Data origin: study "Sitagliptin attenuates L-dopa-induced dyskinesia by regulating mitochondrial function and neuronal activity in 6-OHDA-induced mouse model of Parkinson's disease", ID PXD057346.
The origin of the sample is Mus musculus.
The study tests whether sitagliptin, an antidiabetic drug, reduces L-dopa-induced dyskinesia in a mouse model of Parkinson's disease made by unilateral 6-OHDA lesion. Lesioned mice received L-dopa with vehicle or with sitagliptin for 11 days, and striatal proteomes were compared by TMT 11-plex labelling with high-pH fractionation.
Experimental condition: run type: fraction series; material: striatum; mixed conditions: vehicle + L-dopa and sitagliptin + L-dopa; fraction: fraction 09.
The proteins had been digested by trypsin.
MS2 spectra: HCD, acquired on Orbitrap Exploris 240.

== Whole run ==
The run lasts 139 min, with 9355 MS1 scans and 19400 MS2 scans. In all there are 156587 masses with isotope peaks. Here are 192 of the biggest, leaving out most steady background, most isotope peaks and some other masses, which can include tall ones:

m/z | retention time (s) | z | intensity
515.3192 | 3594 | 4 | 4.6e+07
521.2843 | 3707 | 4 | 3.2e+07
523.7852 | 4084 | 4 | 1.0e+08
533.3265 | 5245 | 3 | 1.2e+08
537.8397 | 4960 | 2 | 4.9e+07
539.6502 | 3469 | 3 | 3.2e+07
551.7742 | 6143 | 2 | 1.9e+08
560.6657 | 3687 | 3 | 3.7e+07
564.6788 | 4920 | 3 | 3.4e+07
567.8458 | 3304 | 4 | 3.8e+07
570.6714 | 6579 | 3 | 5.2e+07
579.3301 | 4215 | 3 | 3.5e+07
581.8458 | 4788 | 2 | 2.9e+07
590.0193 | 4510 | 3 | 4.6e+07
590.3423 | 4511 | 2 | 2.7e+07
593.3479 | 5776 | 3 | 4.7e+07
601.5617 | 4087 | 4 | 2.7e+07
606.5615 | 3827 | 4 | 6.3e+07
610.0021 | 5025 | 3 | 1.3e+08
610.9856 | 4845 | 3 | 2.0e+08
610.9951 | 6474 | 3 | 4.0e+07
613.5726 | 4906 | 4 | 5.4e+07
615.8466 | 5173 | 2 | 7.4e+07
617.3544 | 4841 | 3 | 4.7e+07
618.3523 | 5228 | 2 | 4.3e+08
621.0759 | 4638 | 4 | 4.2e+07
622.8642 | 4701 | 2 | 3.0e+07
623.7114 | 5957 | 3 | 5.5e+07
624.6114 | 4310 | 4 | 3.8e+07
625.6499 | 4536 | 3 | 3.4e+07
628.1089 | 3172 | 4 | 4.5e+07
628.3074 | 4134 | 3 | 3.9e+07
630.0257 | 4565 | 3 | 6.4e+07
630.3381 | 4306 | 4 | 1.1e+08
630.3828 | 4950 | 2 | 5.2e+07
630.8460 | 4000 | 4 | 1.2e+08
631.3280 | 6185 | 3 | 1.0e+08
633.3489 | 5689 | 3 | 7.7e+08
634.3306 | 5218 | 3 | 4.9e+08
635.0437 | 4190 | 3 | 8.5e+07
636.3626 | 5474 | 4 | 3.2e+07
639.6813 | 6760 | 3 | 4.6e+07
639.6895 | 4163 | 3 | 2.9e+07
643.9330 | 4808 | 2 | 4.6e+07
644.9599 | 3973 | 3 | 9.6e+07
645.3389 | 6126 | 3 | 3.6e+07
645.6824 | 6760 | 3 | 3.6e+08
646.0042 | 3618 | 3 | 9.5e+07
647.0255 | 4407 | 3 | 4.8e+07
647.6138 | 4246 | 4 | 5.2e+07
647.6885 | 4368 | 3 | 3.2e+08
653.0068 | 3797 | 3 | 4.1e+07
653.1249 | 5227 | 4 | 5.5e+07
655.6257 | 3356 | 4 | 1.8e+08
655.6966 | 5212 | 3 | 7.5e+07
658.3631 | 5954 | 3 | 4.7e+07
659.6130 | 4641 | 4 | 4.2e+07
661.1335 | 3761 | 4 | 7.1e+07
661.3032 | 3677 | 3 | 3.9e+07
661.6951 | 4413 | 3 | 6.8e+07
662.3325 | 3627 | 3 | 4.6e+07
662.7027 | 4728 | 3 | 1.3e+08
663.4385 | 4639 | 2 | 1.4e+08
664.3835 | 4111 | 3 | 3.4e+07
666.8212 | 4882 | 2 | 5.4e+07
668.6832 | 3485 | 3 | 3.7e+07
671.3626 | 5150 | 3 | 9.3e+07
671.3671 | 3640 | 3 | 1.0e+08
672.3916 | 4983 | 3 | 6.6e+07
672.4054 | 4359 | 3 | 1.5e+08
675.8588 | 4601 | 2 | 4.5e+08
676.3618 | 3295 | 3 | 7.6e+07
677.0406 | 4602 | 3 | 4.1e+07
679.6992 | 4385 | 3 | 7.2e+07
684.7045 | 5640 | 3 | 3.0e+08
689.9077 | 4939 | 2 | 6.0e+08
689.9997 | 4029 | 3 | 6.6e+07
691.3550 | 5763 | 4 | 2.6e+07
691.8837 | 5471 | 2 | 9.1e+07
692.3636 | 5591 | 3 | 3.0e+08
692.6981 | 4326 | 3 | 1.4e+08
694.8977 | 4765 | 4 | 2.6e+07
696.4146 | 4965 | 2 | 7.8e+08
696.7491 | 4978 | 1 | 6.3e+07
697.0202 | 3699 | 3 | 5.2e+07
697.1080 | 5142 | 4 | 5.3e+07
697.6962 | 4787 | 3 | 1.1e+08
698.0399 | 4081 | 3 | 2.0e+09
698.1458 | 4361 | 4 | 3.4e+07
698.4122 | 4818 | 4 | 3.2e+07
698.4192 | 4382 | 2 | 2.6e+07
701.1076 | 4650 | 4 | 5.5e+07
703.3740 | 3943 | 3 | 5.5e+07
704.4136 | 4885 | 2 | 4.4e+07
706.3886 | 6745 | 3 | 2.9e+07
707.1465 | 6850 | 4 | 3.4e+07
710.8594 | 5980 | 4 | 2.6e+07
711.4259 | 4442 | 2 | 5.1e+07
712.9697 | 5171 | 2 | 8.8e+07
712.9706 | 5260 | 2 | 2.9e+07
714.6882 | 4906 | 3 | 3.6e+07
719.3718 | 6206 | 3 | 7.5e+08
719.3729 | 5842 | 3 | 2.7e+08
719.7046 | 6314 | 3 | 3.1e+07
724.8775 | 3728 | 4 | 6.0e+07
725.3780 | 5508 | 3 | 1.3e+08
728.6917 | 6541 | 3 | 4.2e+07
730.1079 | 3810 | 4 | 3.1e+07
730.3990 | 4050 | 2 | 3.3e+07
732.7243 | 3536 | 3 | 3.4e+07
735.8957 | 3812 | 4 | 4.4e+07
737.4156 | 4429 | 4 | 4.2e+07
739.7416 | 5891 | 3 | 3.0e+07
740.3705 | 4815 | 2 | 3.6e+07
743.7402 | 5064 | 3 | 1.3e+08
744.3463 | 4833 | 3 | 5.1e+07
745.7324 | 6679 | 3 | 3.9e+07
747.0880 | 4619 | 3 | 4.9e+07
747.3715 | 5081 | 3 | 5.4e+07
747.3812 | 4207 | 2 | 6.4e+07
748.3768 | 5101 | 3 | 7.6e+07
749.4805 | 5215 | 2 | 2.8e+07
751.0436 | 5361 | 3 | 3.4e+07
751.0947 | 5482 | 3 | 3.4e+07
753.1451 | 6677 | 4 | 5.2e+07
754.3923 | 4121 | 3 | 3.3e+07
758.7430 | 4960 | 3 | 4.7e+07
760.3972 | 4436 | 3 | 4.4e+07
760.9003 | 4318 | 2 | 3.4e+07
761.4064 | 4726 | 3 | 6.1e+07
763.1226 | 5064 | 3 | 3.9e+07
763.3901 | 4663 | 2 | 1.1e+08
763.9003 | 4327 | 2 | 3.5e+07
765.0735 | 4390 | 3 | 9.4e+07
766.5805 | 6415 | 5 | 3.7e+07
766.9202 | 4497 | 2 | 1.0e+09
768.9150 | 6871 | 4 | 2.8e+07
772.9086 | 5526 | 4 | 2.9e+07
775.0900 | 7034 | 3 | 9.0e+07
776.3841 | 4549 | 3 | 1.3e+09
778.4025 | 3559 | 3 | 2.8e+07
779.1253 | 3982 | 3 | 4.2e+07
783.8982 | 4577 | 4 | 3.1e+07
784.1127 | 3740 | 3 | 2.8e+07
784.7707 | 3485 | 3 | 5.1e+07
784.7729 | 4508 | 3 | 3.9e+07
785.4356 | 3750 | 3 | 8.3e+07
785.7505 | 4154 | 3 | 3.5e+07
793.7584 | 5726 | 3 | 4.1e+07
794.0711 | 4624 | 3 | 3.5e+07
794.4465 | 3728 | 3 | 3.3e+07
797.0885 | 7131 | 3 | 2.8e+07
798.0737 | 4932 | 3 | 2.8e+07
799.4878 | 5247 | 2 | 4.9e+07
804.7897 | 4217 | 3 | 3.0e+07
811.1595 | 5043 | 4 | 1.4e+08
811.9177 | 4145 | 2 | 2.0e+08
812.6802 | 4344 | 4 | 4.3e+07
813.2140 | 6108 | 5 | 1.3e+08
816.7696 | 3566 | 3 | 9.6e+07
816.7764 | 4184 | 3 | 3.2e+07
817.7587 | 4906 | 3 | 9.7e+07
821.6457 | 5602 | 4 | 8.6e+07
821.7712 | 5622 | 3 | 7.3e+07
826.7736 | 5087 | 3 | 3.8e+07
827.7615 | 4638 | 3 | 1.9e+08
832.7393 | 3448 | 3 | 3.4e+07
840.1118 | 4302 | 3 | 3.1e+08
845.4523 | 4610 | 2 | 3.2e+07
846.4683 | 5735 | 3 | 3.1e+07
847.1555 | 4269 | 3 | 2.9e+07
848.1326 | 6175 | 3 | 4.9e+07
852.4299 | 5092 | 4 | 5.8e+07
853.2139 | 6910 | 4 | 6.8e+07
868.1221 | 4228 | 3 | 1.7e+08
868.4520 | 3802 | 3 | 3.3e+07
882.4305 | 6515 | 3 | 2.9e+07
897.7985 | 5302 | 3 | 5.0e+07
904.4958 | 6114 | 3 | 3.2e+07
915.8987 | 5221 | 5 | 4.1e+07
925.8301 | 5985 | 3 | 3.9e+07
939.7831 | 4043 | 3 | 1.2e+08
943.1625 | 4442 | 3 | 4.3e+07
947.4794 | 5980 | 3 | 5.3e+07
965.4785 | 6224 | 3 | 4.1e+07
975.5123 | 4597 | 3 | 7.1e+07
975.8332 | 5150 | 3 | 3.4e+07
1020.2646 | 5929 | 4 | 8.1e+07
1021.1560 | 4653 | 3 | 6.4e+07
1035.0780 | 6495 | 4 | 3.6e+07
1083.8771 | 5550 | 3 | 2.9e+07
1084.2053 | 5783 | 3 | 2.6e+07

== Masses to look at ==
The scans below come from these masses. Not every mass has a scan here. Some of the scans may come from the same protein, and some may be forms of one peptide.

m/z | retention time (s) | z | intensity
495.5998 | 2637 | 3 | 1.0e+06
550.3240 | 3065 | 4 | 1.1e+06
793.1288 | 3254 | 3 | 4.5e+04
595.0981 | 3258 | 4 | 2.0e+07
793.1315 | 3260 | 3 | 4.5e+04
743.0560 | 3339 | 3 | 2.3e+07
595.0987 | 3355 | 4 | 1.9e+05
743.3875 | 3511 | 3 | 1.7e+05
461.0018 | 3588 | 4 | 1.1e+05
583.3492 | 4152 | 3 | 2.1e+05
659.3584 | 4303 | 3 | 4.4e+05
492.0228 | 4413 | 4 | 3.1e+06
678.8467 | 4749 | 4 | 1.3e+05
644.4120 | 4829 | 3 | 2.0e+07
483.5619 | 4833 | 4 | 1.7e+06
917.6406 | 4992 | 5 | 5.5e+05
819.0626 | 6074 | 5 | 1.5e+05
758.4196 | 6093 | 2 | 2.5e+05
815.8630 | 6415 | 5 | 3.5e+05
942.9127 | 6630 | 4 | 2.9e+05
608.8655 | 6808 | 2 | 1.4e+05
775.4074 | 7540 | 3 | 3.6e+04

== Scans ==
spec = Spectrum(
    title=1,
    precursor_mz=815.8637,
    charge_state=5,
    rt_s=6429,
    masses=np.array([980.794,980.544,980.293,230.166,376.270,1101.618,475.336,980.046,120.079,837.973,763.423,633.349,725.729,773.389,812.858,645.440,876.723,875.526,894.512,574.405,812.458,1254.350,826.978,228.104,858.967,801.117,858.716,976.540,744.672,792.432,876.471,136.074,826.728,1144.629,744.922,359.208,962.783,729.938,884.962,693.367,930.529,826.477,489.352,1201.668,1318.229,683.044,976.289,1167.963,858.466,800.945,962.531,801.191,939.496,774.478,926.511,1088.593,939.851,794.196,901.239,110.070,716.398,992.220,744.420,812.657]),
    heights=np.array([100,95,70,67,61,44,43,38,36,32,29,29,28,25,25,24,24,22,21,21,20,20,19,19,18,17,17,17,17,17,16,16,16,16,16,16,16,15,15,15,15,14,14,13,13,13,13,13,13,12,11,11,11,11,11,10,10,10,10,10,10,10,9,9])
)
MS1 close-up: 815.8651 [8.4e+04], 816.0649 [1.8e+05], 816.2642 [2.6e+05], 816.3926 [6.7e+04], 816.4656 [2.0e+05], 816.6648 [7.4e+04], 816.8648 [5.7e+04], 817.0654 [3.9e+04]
Top candidate: (+229.16)-EWLDK(+229.16)IEK(+229.16)EGMQLISEK(+229.16)PETEAVVK(+229.16) (prob. 99%)
From: Spectrin beta chain, non-erythrocytic 1 (Sptbn1, Q62261)
Annotation:
- cleaved tag, 230.166
- y_1, 376.270
- y_8, 1101.618
- y_2, 475.336
- y_11²⁺, 837.973
- b_13³⁺, 763.423
- b_12³⁺, 725.729
- b_4, 773.389
- precursor-NH3⁵⁺ iso2, 812.858
- y_4, 645.440
- y_6, 875.526
- y_12²⁺, 894.512
- y_3, 574.405
- precursor-NH3⁵⁺, 812.458
- b_14³⁺, 801.117
- b_13²⁺, 1144.629
- b_1, 359.208
- y_9²⁺, 729.938
- b_11³⁺, 683.044
- b_22³⁺, 1167.963
- y_5, 774.478
- b_17³⁺, 992.220
- precursor-NH3⁵⁺ iso1, 812.657

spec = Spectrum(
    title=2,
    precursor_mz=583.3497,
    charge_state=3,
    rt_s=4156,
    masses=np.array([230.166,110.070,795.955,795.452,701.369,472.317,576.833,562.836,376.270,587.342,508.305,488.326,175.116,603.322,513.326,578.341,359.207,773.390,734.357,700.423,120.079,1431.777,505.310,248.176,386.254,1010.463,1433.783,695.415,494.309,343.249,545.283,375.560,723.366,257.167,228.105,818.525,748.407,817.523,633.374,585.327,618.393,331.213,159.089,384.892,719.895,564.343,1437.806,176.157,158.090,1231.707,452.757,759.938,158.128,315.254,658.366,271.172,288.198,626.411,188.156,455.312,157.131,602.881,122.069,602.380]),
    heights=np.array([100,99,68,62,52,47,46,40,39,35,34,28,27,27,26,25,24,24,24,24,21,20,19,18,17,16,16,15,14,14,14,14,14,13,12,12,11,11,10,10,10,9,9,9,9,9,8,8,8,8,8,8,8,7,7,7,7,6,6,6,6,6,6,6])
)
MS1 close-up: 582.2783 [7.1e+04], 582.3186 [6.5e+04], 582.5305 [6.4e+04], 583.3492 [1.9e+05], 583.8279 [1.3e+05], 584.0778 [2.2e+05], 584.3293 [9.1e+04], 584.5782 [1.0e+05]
Against scan 1, the neutral mass is about 2327.25 Da lighter. The peaks in common include that scan's b_1, b_4 and y_1.
Top candidate: (+229.16)-EWLDK(+229.16)IEK(+229.16) (prob. 90%)
From: Spectrin beta chain, non-erythrocytic 1 (Sptbn1, Q62261)
Annotation:
- cleaved tag, 230.166
- y_1, 376.270
- y_4²⁺, 488.326
- b_1, 359.207
- b_4, 773.390
- y_2, 505.310
- y_7²⁺, 695.415
- b_2, 545.283
- y_3, 618.393
- a_1, 331.213
- imm(W), 159.089
- b_3, 658.366
- y_6²⁺ iso1, 602.881
- y_6²⁺, 602.380
Probably co-isolated: (+229.16)-LGWDPK(+229.16)PGEGHLDALLR/4 at m/z 583.83, with y_1 175.116, y_2 288.198, y_4 472.317, y_5 587.342, y_6 700.423, b_4 701.369

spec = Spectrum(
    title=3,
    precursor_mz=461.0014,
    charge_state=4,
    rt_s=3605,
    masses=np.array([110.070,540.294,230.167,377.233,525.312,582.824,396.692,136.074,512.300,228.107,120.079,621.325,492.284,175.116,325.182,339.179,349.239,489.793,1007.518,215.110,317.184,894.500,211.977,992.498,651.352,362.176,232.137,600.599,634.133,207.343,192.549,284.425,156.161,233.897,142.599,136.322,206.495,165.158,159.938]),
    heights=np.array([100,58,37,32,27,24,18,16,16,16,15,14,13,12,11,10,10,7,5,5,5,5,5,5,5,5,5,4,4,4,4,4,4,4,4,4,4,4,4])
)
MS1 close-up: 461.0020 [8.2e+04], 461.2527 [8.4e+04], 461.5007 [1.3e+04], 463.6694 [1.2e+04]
Top candidate: (+229.16)-FYHDAK(+229.16)EIFGR (prob. 99%)
From: Spectrin beta chain, non-erythrocytic 1 (Sptbn1, Q62261)
Annotation:
- imm(H), 110.070
- b_2, 540.294
- cleaved tag, 230.167
- b_1, 377.233
- y_7²⁺, 525.312
- y_8²⁺, 582.824
- b_4²⁺, 396.692
- imm(Y), 136.074
- a_2, 512.300
- imm(F), 120.079
- y_5, 621.325
- y_4, 492.284
- y_1, 175.116
- b_3²⁺, 339.179
- a_1, 349.239
- y_6²⁺, 489.793
- y_2-NH3, 215.110
- y_9²⁺, 651.352
- y_3-NH3, 362.176
- y_2, 232.137

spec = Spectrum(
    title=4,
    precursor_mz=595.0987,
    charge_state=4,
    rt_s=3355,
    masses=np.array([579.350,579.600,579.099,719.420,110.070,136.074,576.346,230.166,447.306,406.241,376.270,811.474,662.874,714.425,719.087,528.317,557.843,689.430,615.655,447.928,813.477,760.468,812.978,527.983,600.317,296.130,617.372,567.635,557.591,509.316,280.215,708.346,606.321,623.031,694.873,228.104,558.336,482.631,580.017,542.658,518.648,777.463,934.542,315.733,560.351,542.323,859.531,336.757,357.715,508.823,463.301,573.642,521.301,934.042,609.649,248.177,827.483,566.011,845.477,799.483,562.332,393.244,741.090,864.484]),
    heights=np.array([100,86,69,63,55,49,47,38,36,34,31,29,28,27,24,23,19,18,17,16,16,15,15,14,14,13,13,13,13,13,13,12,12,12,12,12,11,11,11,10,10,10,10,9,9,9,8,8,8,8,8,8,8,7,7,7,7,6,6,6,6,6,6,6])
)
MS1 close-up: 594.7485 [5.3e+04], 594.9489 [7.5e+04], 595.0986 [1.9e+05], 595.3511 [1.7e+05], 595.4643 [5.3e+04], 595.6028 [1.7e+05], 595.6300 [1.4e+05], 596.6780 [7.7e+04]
Top candidate: (+229.16)-K(+229.16)LTGM(+15.99)ERDLVAIEAK(+229.16) (prob. 90%)
From: Spectrin beta chain, non-erythrocytic 1 (Sptbn1, Q62261)
Annotation:
- precursor-CH4SO⁴⁺ iso1, 579.350
- precursor-CH4SO⁴⁺ iso2, 579.600
- precursor-CH4SO⁴⁺, 579.099
- y_3, 576.346
- cleaved tag, 230.166
- y_2, 447.306
- y_1, 376.270
- y_4, 689.430
- y_5, 760.468
- b_8-NH3²⁺, 694.873
- y_3-H2O, 558.336
- y_6, 859.531

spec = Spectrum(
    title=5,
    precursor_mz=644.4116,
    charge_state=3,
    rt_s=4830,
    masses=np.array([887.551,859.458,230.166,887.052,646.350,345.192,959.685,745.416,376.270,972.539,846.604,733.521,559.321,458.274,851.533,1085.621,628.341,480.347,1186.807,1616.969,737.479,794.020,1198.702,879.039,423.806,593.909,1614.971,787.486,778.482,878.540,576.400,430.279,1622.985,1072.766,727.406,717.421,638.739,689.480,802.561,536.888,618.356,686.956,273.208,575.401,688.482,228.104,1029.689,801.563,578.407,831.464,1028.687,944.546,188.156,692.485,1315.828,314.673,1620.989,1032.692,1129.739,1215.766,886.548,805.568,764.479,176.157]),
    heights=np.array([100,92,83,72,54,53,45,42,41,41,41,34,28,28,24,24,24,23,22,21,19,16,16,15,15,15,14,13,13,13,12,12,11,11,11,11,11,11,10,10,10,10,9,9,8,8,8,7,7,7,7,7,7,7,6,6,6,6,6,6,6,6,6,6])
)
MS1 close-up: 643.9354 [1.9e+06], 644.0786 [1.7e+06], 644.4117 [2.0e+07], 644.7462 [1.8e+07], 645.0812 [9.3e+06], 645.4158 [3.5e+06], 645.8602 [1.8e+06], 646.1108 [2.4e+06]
Top candidate: (+229.16)-DLTSVNILLK(+229.16)K(+229.16) (prob. 99%)
From: Spectrin beta chain, non-erythrocytic 1 (Sptbn1, Q62261)
Annotation:
- b_6, 859.458
- cleaved tag, 230.166
- b_4, 646.350
- b_1, 345.192
- y_4, 959.685
- b_5, 745.416
- y_1, 376.270
- b_7, 972.539
- y_3, 846.604
- y_2, 733.521
- b_3, 559.321
- b_2, 458.274
- b_8, 1085.621
- b_4-H2O, 628.341
- y_4²⁺, 480.347
- y_6, 1186.807
- y_9²⁺, 737.479
- y_10²⁺, 794.020
- b_9, 1198.702
- y_3²⁺, 423.806
- y_6²⁺, 593.909
- b_10²⁺, 778.482
- a_2, 430.279
- y_5, 1072.766
- b_5-H2O, 727.406
- a_5, 717.421
- precursor-NH3³⁺, 638.739
- y_5²⁺, 536.888
- a_4, 618.356
- y_8²⁺, 686.956
- a_6, 831.464
- a_7, 944.546

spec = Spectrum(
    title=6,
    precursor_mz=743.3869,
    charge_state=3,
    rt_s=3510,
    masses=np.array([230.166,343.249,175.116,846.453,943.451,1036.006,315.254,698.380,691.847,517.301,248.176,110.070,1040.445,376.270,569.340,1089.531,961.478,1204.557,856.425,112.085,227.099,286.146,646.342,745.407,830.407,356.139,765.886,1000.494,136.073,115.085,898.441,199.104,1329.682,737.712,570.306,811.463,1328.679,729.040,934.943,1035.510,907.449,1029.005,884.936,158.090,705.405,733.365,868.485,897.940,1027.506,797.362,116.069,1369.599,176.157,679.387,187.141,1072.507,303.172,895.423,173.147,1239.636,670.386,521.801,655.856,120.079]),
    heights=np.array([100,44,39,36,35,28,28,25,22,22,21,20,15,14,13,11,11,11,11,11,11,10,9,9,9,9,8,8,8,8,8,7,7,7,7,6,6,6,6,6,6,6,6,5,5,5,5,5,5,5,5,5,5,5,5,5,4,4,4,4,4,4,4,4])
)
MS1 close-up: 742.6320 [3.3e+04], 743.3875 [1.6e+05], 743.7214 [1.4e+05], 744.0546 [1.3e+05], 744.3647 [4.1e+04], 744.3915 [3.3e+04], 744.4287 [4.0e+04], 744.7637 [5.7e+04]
Top candidate: (+229.16)-LPEELGRDQN(+0.98)TVETLQR (prob. 99%)
From: Spectrin beta chain, non-erythrocytic 1 (Sptbn1, Q62261)
Annotation:
- cleaved tag, 230.166
- b_1, 343.249
- y_1, 175.116
- y_7, 846.453
- y_16²⁺, 943.451
- a_1, 315.254
- b_4, 698.380
- b_10²⁺, 691.847
- y_4, 517.301
- b_3, 569.340
- y_9, 1089.531
- y_8, 961.478
- y_10, 1204.557
- b_13²⁺, 856.425
- imm(R-NH3), 112.085
- internal PE, 227.099
- y_2-NH3, 286.146
- y_5, 646.342
- y_6, 745.407
- y_14²⁺, 830.407
- internal PEE, 356.139
- y_13²⁺, 765.886
- b_14-NH3²⁺, 898.441
- internal PE-CO, 199.104
- precursor-NH3³⁺, 737.712
- b_8²⁺, 570.306
- b_5, 811.463
- y_16-NH3²⁺, 934.943
- y_1-NH3, 158.090
- b_11-H2O²⁺, 733.365
- b_6, 868.485
- b_14-H2O²⁺, 897.940
- y_9-NH3, 1072.507
- y_2, 303.172
- a_4, 670.386

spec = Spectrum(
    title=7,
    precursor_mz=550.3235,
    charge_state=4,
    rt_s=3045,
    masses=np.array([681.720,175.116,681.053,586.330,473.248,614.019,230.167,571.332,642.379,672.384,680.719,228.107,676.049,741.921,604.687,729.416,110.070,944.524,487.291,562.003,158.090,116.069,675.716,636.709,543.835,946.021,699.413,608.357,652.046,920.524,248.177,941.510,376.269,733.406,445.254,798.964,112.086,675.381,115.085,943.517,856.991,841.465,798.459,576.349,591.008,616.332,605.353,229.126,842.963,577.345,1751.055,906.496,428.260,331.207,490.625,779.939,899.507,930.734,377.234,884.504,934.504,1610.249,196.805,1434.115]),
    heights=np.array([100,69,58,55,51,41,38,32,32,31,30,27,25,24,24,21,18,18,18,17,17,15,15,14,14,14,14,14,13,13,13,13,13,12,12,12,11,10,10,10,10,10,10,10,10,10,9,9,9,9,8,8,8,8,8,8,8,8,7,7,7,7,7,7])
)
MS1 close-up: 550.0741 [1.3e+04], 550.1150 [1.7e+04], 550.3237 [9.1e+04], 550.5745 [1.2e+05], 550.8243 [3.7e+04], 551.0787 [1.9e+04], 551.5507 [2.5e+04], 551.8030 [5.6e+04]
Top candidate: (+229.16)-NELIRQEK(+229.16)LEQLAR (prob. 99%)
From: Spectrin beta chain, non-erythrocytic 1 (Sptbn1, Q62261)
Annotation:
- y_1, 175.116
- b_3, 586.330
- b_2, 473.248
- b_11³⁺, 614.019
- cleaved tag, 230.167
- b_10³⁺, 571.332
- y_9²⁺, 672.384
- y_10-NH3²⁺, 741.921
- y_6, 729.416
- y_4, 487.291
- y_1-NH3, 158.090
- y_7²⁺, 543.835
- b_4, 699.413
- y_8²⁺, 608.357
- b_11²⁺, 920.524
- a_2, 445.254
- y_11-NH3²⁺ iso1, 798.964
- imm(R-NH3), 112.086
- y_11-NH3²⁺, 798.459
- y_5, 616.332
- y_2-NH3, 229.126
- b_5²⁺, 428.260
- b_8³⁺, 490.625

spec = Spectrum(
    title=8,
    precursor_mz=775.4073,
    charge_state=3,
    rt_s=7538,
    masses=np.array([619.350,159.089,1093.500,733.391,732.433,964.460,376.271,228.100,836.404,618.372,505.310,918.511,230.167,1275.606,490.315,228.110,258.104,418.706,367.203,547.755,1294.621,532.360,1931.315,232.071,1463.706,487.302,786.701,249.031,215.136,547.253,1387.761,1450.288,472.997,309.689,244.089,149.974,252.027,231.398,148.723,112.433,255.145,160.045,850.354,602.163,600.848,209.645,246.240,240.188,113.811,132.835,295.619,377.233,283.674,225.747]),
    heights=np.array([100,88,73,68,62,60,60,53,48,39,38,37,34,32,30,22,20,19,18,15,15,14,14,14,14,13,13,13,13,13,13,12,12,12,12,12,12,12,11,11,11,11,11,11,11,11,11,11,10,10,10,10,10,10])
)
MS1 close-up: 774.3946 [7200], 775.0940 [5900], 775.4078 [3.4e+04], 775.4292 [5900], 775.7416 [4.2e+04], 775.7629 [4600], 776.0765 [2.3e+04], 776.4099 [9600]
Top candidate: (+229.16)-FLQDCQELSLWINEK(+229.16) (prob. 99%)
From: Spectrin beta chain, non-erythrocytic 1 (Sptbn1, Q62261)
Annotation:
- y_3, 619.350
- imm(W), 159.089
- b_7, 1093.500
- b_4, 733.391
- y_4, 732.433
- b_6, 964.460
- y_1, 376.271
- b_5, 836.404
- b_3, 618.372
- y_2, 505.310
- y_5, 918.511
- cleaved tag, 230.167
- b_9-H2O, 1275.606
- b_2, 490.315
- internal QE, 258.104
- internal CQ, 232.071
- y_2-H2O, 487.302
- internal QD, 244.089
- b_1, 377.233

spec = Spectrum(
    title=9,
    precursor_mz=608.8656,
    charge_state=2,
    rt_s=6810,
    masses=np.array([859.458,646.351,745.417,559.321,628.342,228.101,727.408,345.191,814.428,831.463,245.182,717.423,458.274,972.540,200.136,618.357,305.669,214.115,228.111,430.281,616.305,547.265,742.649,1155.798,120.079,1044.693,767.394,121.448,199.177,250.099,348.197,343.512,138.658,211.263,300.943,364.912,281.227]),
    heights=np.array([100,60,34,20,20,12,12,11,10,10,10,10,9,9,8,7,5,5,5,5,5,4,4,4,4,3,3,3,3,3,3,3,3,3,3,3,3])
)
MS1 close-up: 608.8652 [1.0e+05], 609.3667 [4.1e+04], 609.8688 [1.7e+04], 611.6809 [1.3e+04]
Compared with scan 5, the neutral mass is about 714.50 Da lighter. Shared peaks include that scan's b_1, b_2, b_3, b_4, b_5, b_6 and b_7. Moved by the same mass: scan 5's y_4 to 245.182 (y_2 here).
Top candidate: (+229.16)-DLTSVNILL (prob. 99%)
From: Spectrin beta chain, non-erythrocytic 1 (Sptbn1, Q62261)
Annotation:
- b_6, 859.458
- b_4, 646.351
- b_5, 745.417
- b_3, 559.321
- b_4-H2O, 628.342
- b_5-H2O, 727.408
- b_1, 345.191
- a_6, 831.463
- y_2, 245.182
- a_5, 717.423
- b_2, 458.274
- b_7, 972.540
- a_4, 618.357
- internal VN, 214.115
- a_2, 430.281

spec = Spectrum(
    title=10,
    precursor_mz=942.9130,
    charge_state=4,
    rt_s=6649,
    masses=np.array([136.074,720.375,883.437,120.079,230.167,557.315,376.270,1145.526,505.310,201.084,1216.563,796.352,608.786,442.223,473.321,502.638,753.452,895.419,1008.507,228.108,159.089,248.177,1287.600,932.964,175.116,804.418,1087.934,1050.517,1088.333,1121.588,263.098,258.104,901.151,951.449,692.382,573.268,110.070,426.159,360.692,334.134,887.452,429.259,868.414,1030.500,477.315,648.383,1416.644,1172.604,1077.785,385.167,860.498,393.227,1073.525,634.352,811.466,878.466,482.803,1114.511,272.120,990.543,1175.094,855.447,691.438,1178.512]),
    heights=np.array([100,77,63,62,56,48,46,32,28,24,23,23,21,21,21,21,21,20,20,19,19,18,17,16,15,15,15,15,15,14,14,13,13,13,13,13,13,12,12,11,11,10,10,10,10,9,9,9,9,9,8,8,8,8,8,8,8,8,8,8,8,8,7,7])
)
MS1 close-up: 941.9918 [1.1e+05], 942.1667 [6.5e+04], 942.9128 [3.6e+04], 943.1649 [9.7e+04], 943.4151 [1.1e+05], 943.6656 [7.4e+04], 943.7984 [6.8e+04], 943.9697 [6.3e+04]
Top candidate: (+229.16)-AQQYYFDAAEAEAWMSEQELYM(+15.99)M(+15.99)SEEK(+229.16) (prob. 95%)
From: Spectrin beta chain, non-erythrocytic 1 (Sptbn1, Q62261)
Annotation:
- imm(Y), 136.074
- b_4, 720.375
- b_5, 883.437
- imm(F), 120.079
- cleaved tag, 230.167
- b_3, 557.315
- y_1, 376.270
- b_7, 1145.526
- y_2, 505.310
- internal AE, 201.084
- b_8, 1216.563
- imm(W), 159.089
- b_9, 1287.600
- y_5-CH4SO, 804.418
- internal FD, 263.098
- internal EQ, 258.104
- y_6-CH4SO, 951.449
- a_4, 692.382
- internal YFD, 426.159
- internal FDA, 334.134
- b_2, 429.259
- y_5, 868.414
- b_6, 1030.500
- b_10, 1416.644
- y_3, 634.352
- y_7-CH4SO, 1114.511
- internal AAE, 272.120
- a_5, 855.447
- y_7, 1178.512

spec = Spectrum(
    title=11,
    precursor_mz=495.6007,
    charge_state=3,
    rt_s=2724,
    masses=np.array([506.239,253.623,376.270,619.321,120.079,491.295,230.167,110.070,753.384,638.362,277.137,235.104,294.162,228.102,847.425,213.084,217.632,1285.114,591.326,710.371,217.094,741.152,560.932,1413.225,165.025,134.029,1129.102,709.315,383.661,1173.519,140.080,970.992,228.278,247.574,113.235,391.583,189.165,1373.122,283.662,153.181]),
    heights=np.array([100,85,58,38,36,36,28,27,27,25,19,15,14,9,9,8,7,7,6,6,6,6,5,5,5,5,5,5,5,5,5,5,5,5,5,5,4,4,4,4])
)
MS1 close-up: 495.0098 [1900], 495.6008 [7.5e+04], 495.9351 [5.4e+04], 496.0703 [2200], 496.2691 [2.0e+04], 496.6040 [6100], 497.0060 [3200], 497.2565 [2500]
Top candidate: HRPDLIDFDK(+229.16) (prob. 99%)
From: Spectrin beta chain, non-erythrocytic 1 (Sptbn1, Q62261) (or a close relative)
Annotation:
- b_4, 506.239
- b_4²⁺, 253.623
- y_1, 376.270
- b_5, 619.321
- imm(F), 120.079
- y_2, 491.295
- cleaved tag, 230.167
- imm(H), 110.070
- y_4, 753.384
- y_3, 638.362
- b_2-NH3, 277.137
- b_2, 294.162
- b_7, 847.425
- internal PD, 213.084
- a_5, 591.326

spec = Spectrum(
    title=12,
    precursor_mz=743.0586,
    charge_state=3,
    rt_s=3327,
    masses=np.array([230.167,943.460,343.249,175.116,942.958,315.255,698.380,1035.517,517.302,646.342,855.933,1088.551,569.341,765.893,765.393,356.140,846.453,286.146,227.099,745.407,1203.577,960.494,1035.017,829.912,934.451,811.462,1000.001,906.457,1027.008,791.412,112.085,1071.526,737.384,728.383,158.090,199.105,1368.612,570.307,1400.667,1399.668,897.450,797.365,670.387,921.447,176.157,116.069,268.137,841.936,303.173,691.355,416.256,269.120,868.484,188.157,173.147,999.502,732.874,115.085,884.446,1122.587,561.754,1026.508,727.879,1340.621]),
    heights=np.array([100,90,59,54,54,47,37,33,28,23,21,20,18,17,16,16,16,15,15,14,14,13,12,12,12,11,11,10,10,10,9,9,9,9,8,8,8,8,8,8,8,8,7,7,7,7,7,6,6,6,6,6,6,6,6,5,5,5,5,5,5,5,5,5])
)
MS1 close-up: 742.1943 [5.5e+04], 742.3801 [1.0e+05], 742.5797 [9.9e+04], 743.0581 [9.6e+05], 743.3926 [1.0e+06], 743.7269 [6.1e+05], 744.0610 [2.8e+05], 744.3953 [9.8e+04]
Against scan 6, the neutral mass is about 0.98 Da lighter. The peaks in common include that scan's b_6, b_8²⁺, y_1, y_2, y_4, y_5, y_6 and y_7. Shifted by that mass, divided by the ion's charge: scan 6's b_10²⁺ to 691.355, b_13²⁺ to 855.933, y_8 to 960.494, y_9 to 1088.551, y_10 to 1203.577.
Top candidate: (+229.16)-LPEELGRDQNTVETLQR (prob. 99%)
From: Spectrin beta chain, non-erythrocytic 1 (Sptbn1, Q62261)
Annotation:
- cleaved tag, 230.167
- y_16²⁺ iso1, 943.460
- b_1, 343.249
- y_1, 175.116
- y_16²⁺, 942.958
- a_1, 315.255
- b_4, 698.380
- y_4, 517.302
- y_5, 646.342
- b_13²⁺, 855.933
- y_9, 1088.551
- b_3, 569.341
- y_13²⁺ iso1, 765.893
- y_13²⁺, 765.393
- internal PEE, 356.140
- y_7, 846.453
- y_2-NH3, 286.146
- internal PE, 227.099
- y_6, 745.407
- y_10, 1203.577
- y_8, 960.494
- y_14²⁺, 829.912
- y_16-NH3²⁺, 934.451
- b_5, 811.462
- b_14²⁺, 906.457
- b_12²⁺, 791.412
- imm(R-NH3), 112.085
- y_9-NH3, 1071.526
- precursor-NH3³⁺, 737.384
- y_6-NH3, 728.383
- y_1-NH3, 158.090
- internal PE-CO, 199.105
- b_8²⁺, 570.307
- y_12-NH3 iso1, 1400.667
- y_12-NH3, 1399.668
- b_14-H2O²⁺, 897.450
- a_4, 670.387
- y_2, 303.173
- b_10²⁺, 691.355
- y_3, 416.256
- b_6, 868.484
- b_11-H2O²⁺, 732.874
- b_8-NH3, 1122.587

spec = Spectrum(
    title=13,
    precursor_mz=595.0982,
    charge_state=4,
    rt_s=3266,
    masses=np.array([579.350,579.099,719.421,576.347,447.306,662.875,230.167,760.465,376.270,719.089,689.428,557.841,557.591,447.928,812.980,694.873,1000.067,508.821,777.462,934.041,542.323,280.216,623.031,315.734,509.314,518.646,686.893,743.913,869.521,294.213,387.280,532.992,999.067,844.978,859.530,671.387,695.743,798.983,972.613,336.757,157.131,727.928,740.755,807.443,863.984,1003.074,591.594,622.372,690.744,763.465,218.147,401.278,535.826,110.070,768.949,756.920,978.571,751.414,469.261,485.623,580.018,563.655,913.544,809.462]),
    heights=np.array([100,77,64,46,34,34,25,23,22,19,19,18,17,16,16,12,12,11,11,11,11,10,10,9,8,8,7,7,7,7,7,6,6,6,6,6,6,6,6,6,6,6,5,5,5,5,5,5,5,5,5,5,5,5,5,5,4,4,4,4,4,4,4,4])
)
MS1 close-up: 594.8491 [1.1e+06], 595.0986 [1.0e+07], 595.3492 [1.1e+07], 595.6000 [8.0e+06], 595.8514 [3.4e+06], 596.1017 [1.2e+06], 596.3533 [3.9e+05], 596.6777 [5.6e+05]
Same precursor as scan 4. The peaks in common include scan 4's y_1, y_2, y_3, y_4, y_5 and y_6.
Top candidate: (+229.16)-K(+229.16)LTGM(+15.99)ERDLVAIEAK(+229.16) (prob. 99%)
From: Spectrin beta chain, non-erythrocytic 1 (Sptbn1, Q62261)
Annotation:
- precursor-CH4SO⁴⁺ iso1, 579.350
- precursor-CH4SO⁴⁺, 579.099
- y_3, 576.347
- y_2, 447.306
- cleaved tag, 230.167
- y_5, 760.465
- y_1, 376.270
- y_4, 689.428
- b_8-NH3²⁺, 694.873
- y_10²⁺, 686.893
- b_1²⁺, 294.213
- b_11²⁺, 844.978
- y_6, 859.530
- y_7, 972.613
- y_9²⁺, 622.372
- b_3²⁺, 401.278
- b_9-NH3²⁺, 751.414
- b_8³⁺, 469.261
- b_11³⁺, 563.655
- b_10²⁺, 809.462

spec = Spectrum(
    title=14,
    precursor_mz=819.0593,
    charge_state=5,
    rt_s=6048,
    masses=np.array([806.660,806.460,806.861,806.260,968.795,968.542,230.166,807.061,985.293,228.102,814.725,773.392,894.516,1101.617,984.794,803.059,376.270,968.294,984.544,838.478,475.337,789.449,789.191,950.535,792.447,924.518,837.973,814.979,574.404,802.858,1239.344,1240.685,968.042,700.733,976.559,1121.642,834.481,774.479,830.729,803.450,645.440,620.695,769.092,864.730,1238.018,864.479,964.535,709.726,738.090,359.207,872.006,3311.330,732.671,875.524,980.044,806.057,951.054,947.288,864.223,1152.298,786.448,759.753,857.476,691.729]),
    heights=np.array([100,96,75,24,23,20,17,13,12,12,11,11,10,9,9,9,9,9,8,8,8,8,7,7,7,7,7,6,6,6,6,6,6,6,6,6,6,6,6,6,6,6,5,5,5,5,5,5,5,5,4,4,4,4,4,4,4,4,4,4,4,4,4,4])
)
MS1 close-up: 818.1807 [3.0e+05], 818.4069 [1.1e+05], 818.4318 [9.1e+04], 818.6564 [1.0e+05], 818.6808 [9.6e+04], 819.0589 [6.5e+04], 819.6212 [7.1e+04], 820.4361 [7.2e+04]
Relative to scan 1, this peptide measures about 15.98 Da heavier. Recurring here: scan 1's y_2, y_3, y_4, y_5, y_6, y_8, y_11²⁺ and y_12²⁺.
Top candidate: (+229.16)-EWLDK(+229.16)IEK(+229.16)EGM(+15.99)QLISEK(+229.16)PETEAVVK(+229.16) (prob. 99%)
From: Spectrin beta chain, non-erythrocytic 1 (Sptbn1, Q62261)
Annotation:
- precursor-CH4SO⁵⁺ iso2, 806.660
- precursor-CH4SO⁵⁺ iso1, 806.460
- precursor-CH4SO⁵⁺ iso3, 806.861
- precursor-CH4SO⁵⁺, 806.260
- cleaved tag, 230.166
- b_4, 773.392
- y_12²⁺, 894.516
- y_8, 1101.617
- y_1, 376.270
- y_11²⁺ iso1, 838.478
- y_2, 475.337
- y_11²⁺, 837.973
- y_3, 574.404
- b_24³⁺, 1239.344
- y_5, 774.479
- y_4, 645.440
- b_1, 359.207
- y_6, 875.524
- y_13²⁺, 951.054

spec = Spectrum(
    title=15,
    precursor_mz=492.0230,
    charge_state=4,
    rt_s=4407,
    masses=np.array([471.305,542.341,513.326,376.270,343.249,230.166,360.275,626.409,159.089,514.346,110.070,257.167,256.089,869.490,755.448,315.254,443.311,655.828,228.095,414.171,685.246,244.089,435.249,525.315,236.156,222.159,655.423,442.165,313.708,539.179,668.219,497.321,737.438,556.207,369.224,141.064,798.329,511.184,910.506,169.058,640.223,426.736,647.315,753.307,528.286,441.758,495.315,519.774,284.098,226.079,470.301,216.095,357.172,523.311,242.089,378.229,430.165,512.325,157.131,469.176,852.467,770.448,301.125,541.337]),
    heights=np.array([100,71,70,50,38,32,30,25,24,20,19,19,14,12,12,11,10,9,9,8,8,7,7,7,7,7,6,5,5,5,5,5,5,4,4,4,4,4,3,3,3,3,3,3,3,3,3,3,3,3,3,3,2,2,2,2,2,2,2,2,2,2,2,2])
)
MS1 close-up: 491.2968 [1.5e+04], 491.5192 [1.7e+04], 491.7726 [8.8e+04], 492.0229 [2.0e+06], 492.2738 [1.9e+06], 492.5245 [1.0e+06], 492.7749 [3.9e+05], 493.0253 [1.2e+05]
Top candidate: (+229.16)-LQALDT(-18.01)GWNELHK(+229.16) (prob. 85%)
From: Spectrin beta chain, non-erythrocytic 1 (Sptbn1, Q62261)
Annotation:
- b_2, 471.305
- b_3, 542.341
- y_2, 513.326
- y_1, 376.270
- b_1, 343.249
- cleaved tag, 230.166
- y_3, 626.409
- imm(W), 159.089
- a_3, 514.346
- imm(H), 110.070
- y_2²⁺, 257.167
- internal DT(-18.01)G, 256.089
- y_5, 869.490
- y_4, 755.448
- a_1, 315.254
- a_2, 443.311
- y_9²⁺, 655.828
- internal NE, 244.089
- y_5²⁺, 435.249
- b_3-NH3, 525.315
- b_4, 655.423
- internal DT(-18.01)GW, 442.165
- y_3²⁺, 313.708
- y_4-H2O, 737.438
- y_4-H2O²⁺, 369.224
- internal T(-18.01)G, 141.064
- b_7, 910.506
- y_5-NH3²⁺, 426.736
- y_9-NH3²⁺, 647.315
- y_6²⁺, 528.286
- y_2-H2O, 495.315
- y_6-NH3²⁺, 519.774
- internal NE-H2O, 226.079
- internal NE-CO, 216.095
- internal NEL, 357.172
- y_4²⁺, 378.229
- internal WNE, 430.165
- y_5-NH3, 852.467
- b_5, 770.448
- internal WN, 301.125

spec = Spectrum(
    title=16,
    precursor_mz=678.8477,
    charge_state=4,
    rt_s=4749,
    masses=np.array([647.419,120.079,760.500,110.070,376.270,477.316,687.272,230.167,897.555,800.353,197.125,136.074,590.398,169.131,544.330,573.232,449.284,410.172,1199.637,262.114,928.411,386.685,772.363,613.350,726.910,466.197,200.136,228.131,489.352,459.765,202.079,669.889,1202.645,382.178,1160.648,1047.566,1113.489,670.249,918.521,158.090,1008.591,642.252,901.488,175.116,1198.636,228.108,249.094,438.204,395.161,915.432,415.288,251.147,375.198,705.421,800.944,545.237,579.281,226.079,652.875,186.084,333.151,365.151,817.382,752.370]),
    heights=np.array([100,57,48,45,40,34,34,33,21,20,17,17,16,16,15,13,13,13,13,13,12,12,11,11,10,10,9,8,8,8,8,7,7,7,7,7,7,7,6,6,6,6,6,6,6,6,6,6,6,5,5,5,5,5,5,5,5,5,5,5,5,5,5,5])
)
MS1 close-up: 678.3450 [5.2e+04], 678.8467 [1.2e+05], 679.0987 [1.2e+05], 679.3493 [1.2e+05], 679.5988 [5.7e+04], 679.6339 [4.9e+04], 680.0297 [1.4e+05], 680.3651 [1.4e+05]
Top candidate: SNAHYNLQNAFNLAEQHLGLTK(+229.16) (prob. 99%)
From: Spectrin beta chain, non-erythrocytic 1 (Sptbn1, Q62261)
Annotation:
- y_4, 647.419
- imm(F), 120.079
- y_5, 760.500
- imm(H), 110.070
- y_1, 376.270
- y_2, 477.316
- b_6, 687.272
- cleaved tag, 230.167
- y_6, 897.555
- b_7, 800.353
- imm(Y), 136.074
- y_3, 590.398
- b_5, 573.232
- y_6²⁺, 449.284
- b_4, 410.172
- internal FN, 262.114
- b_8, 928.411
- a_7, 772.363
- y_9²⁺, 613.350
- y_11²⁺, 726.910
- internal AEQH, 466.197
- internal NL-CO, 200.136
- internal NL, 228.131
- b_2, 202.079
- y_10²⁺, 669.889
- a_4, 382.178
- b_10, 1113.489
- b_6-NH3, 670.249
- internal NA-CO, 158.090
- y_7-NH3, 1008.591
- internal EQH, 395.161
- internal HL, 251.147
- internal FNL, 375.198
- a_5, 545.237
- internal NA, 186.084
- internal NAF, 333.151

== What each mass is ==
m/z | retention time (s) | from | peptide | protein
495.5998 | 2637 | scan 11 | HRPDLIDFDK(+229.16) | Sptbn1 (or a close relative)
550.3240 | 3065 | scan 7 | (+229.16)-NELIRQEK(+229.16)LEQLAR | Sptbn1
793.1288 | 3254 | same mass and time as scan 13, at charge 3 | (+229.16)-K(+229.16)LTGM(+15.99)ERDLVAIEAK(+229.16) | Sptbn1
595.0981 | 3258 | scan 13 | (+229.16)-K(+229.16)LTGM(+15.99)ERDLVAIEAK(+229.16) | Sptbn1
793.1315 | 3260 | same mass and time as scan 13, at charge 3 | (+229.16)-K(+229.16)LTGM(+15.99)ERDLVAIEAK(+229.16) | Sptbn1
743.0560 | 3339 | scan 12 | (+229.16)-LPEELGRDQNTVETLQR | Sptbn1
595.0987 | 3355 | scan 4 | (+229.16)-K(+229.16)LTGM(+15.99)ERDLVAIEAK(+229.16) | Sptbn1
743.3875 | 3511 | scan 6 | (+229.16)-LPEELGRDQN(+0.98)TVETLQR | Sptbn1
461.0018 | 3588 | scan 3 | (+229.16)-FYHDAK(+229.16)EIFGR | Sptbn1
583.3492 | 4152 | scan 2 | (+229.16)-EWLDK(+229.16)IEK(+229.16) | Sptbn1
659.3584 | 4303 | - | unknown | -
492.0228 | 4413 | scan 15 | (+229.16)-LQALDT(-18.01)GWNELHK(+229.16) | Sptbn1
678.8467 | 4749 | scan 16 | SNAHYNLQNAFNLAEQHLGLTK(+229.16) | Sptbn1
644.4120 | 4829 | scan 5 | (+229.16)-DLTSVNILLK(+229.16)K(+229.16) | Sptbn1
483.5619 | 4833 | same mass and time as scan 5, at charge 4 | (+229.16)-DLTSVNILLK(+229.16)K(+229.16) | Sptbn1
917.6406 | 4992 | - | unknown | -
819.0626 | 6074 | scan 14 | (+229.16)-EWLDK(+229.16)IEK(+229.16)EGM(+15.99)QLISEK(+229.16)PETEAVVK(+229.16) | Sptbn1
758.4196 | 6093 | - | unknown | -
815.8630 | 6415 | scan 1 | (+229.16)-EWLDK(+229.16)IEK(+229.16)EGMQLISEK(+229.16)PETEAVVK(+229.16) | Sptbn1
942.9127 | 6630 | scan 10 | (+229.16)-AQQYYFDAAEAEAWMSEQELYM(+15.99)M(+15.99)SEEK(+229.16) | Sptbn1
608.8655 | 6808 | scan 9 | (+229.16)-DLTSVNILL | Sptbn1
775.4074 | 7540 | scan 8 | (+229.16)-FLQDCQELSLWINEK(+229.16) | Sptbn1

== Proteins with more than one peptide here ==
- Scans 1, 2, 3, 4, 5, 6, 7, 8, 9, 10, 11, 12, 13, 14, 15 and 16: 13 peptides of Spectrin beta chain, non-erythrocytic 1 (Sptbn1, Q62261). These scans cover residues 215-224, 228-249, 412-425, 997-1011, 1144-1156, 1280-1294, 1328-1352, 1411-1421, 1594-1620, 1810-1820 and 1828-1844 of its 2363 residues. 1 of the peptides could also come from a close relative.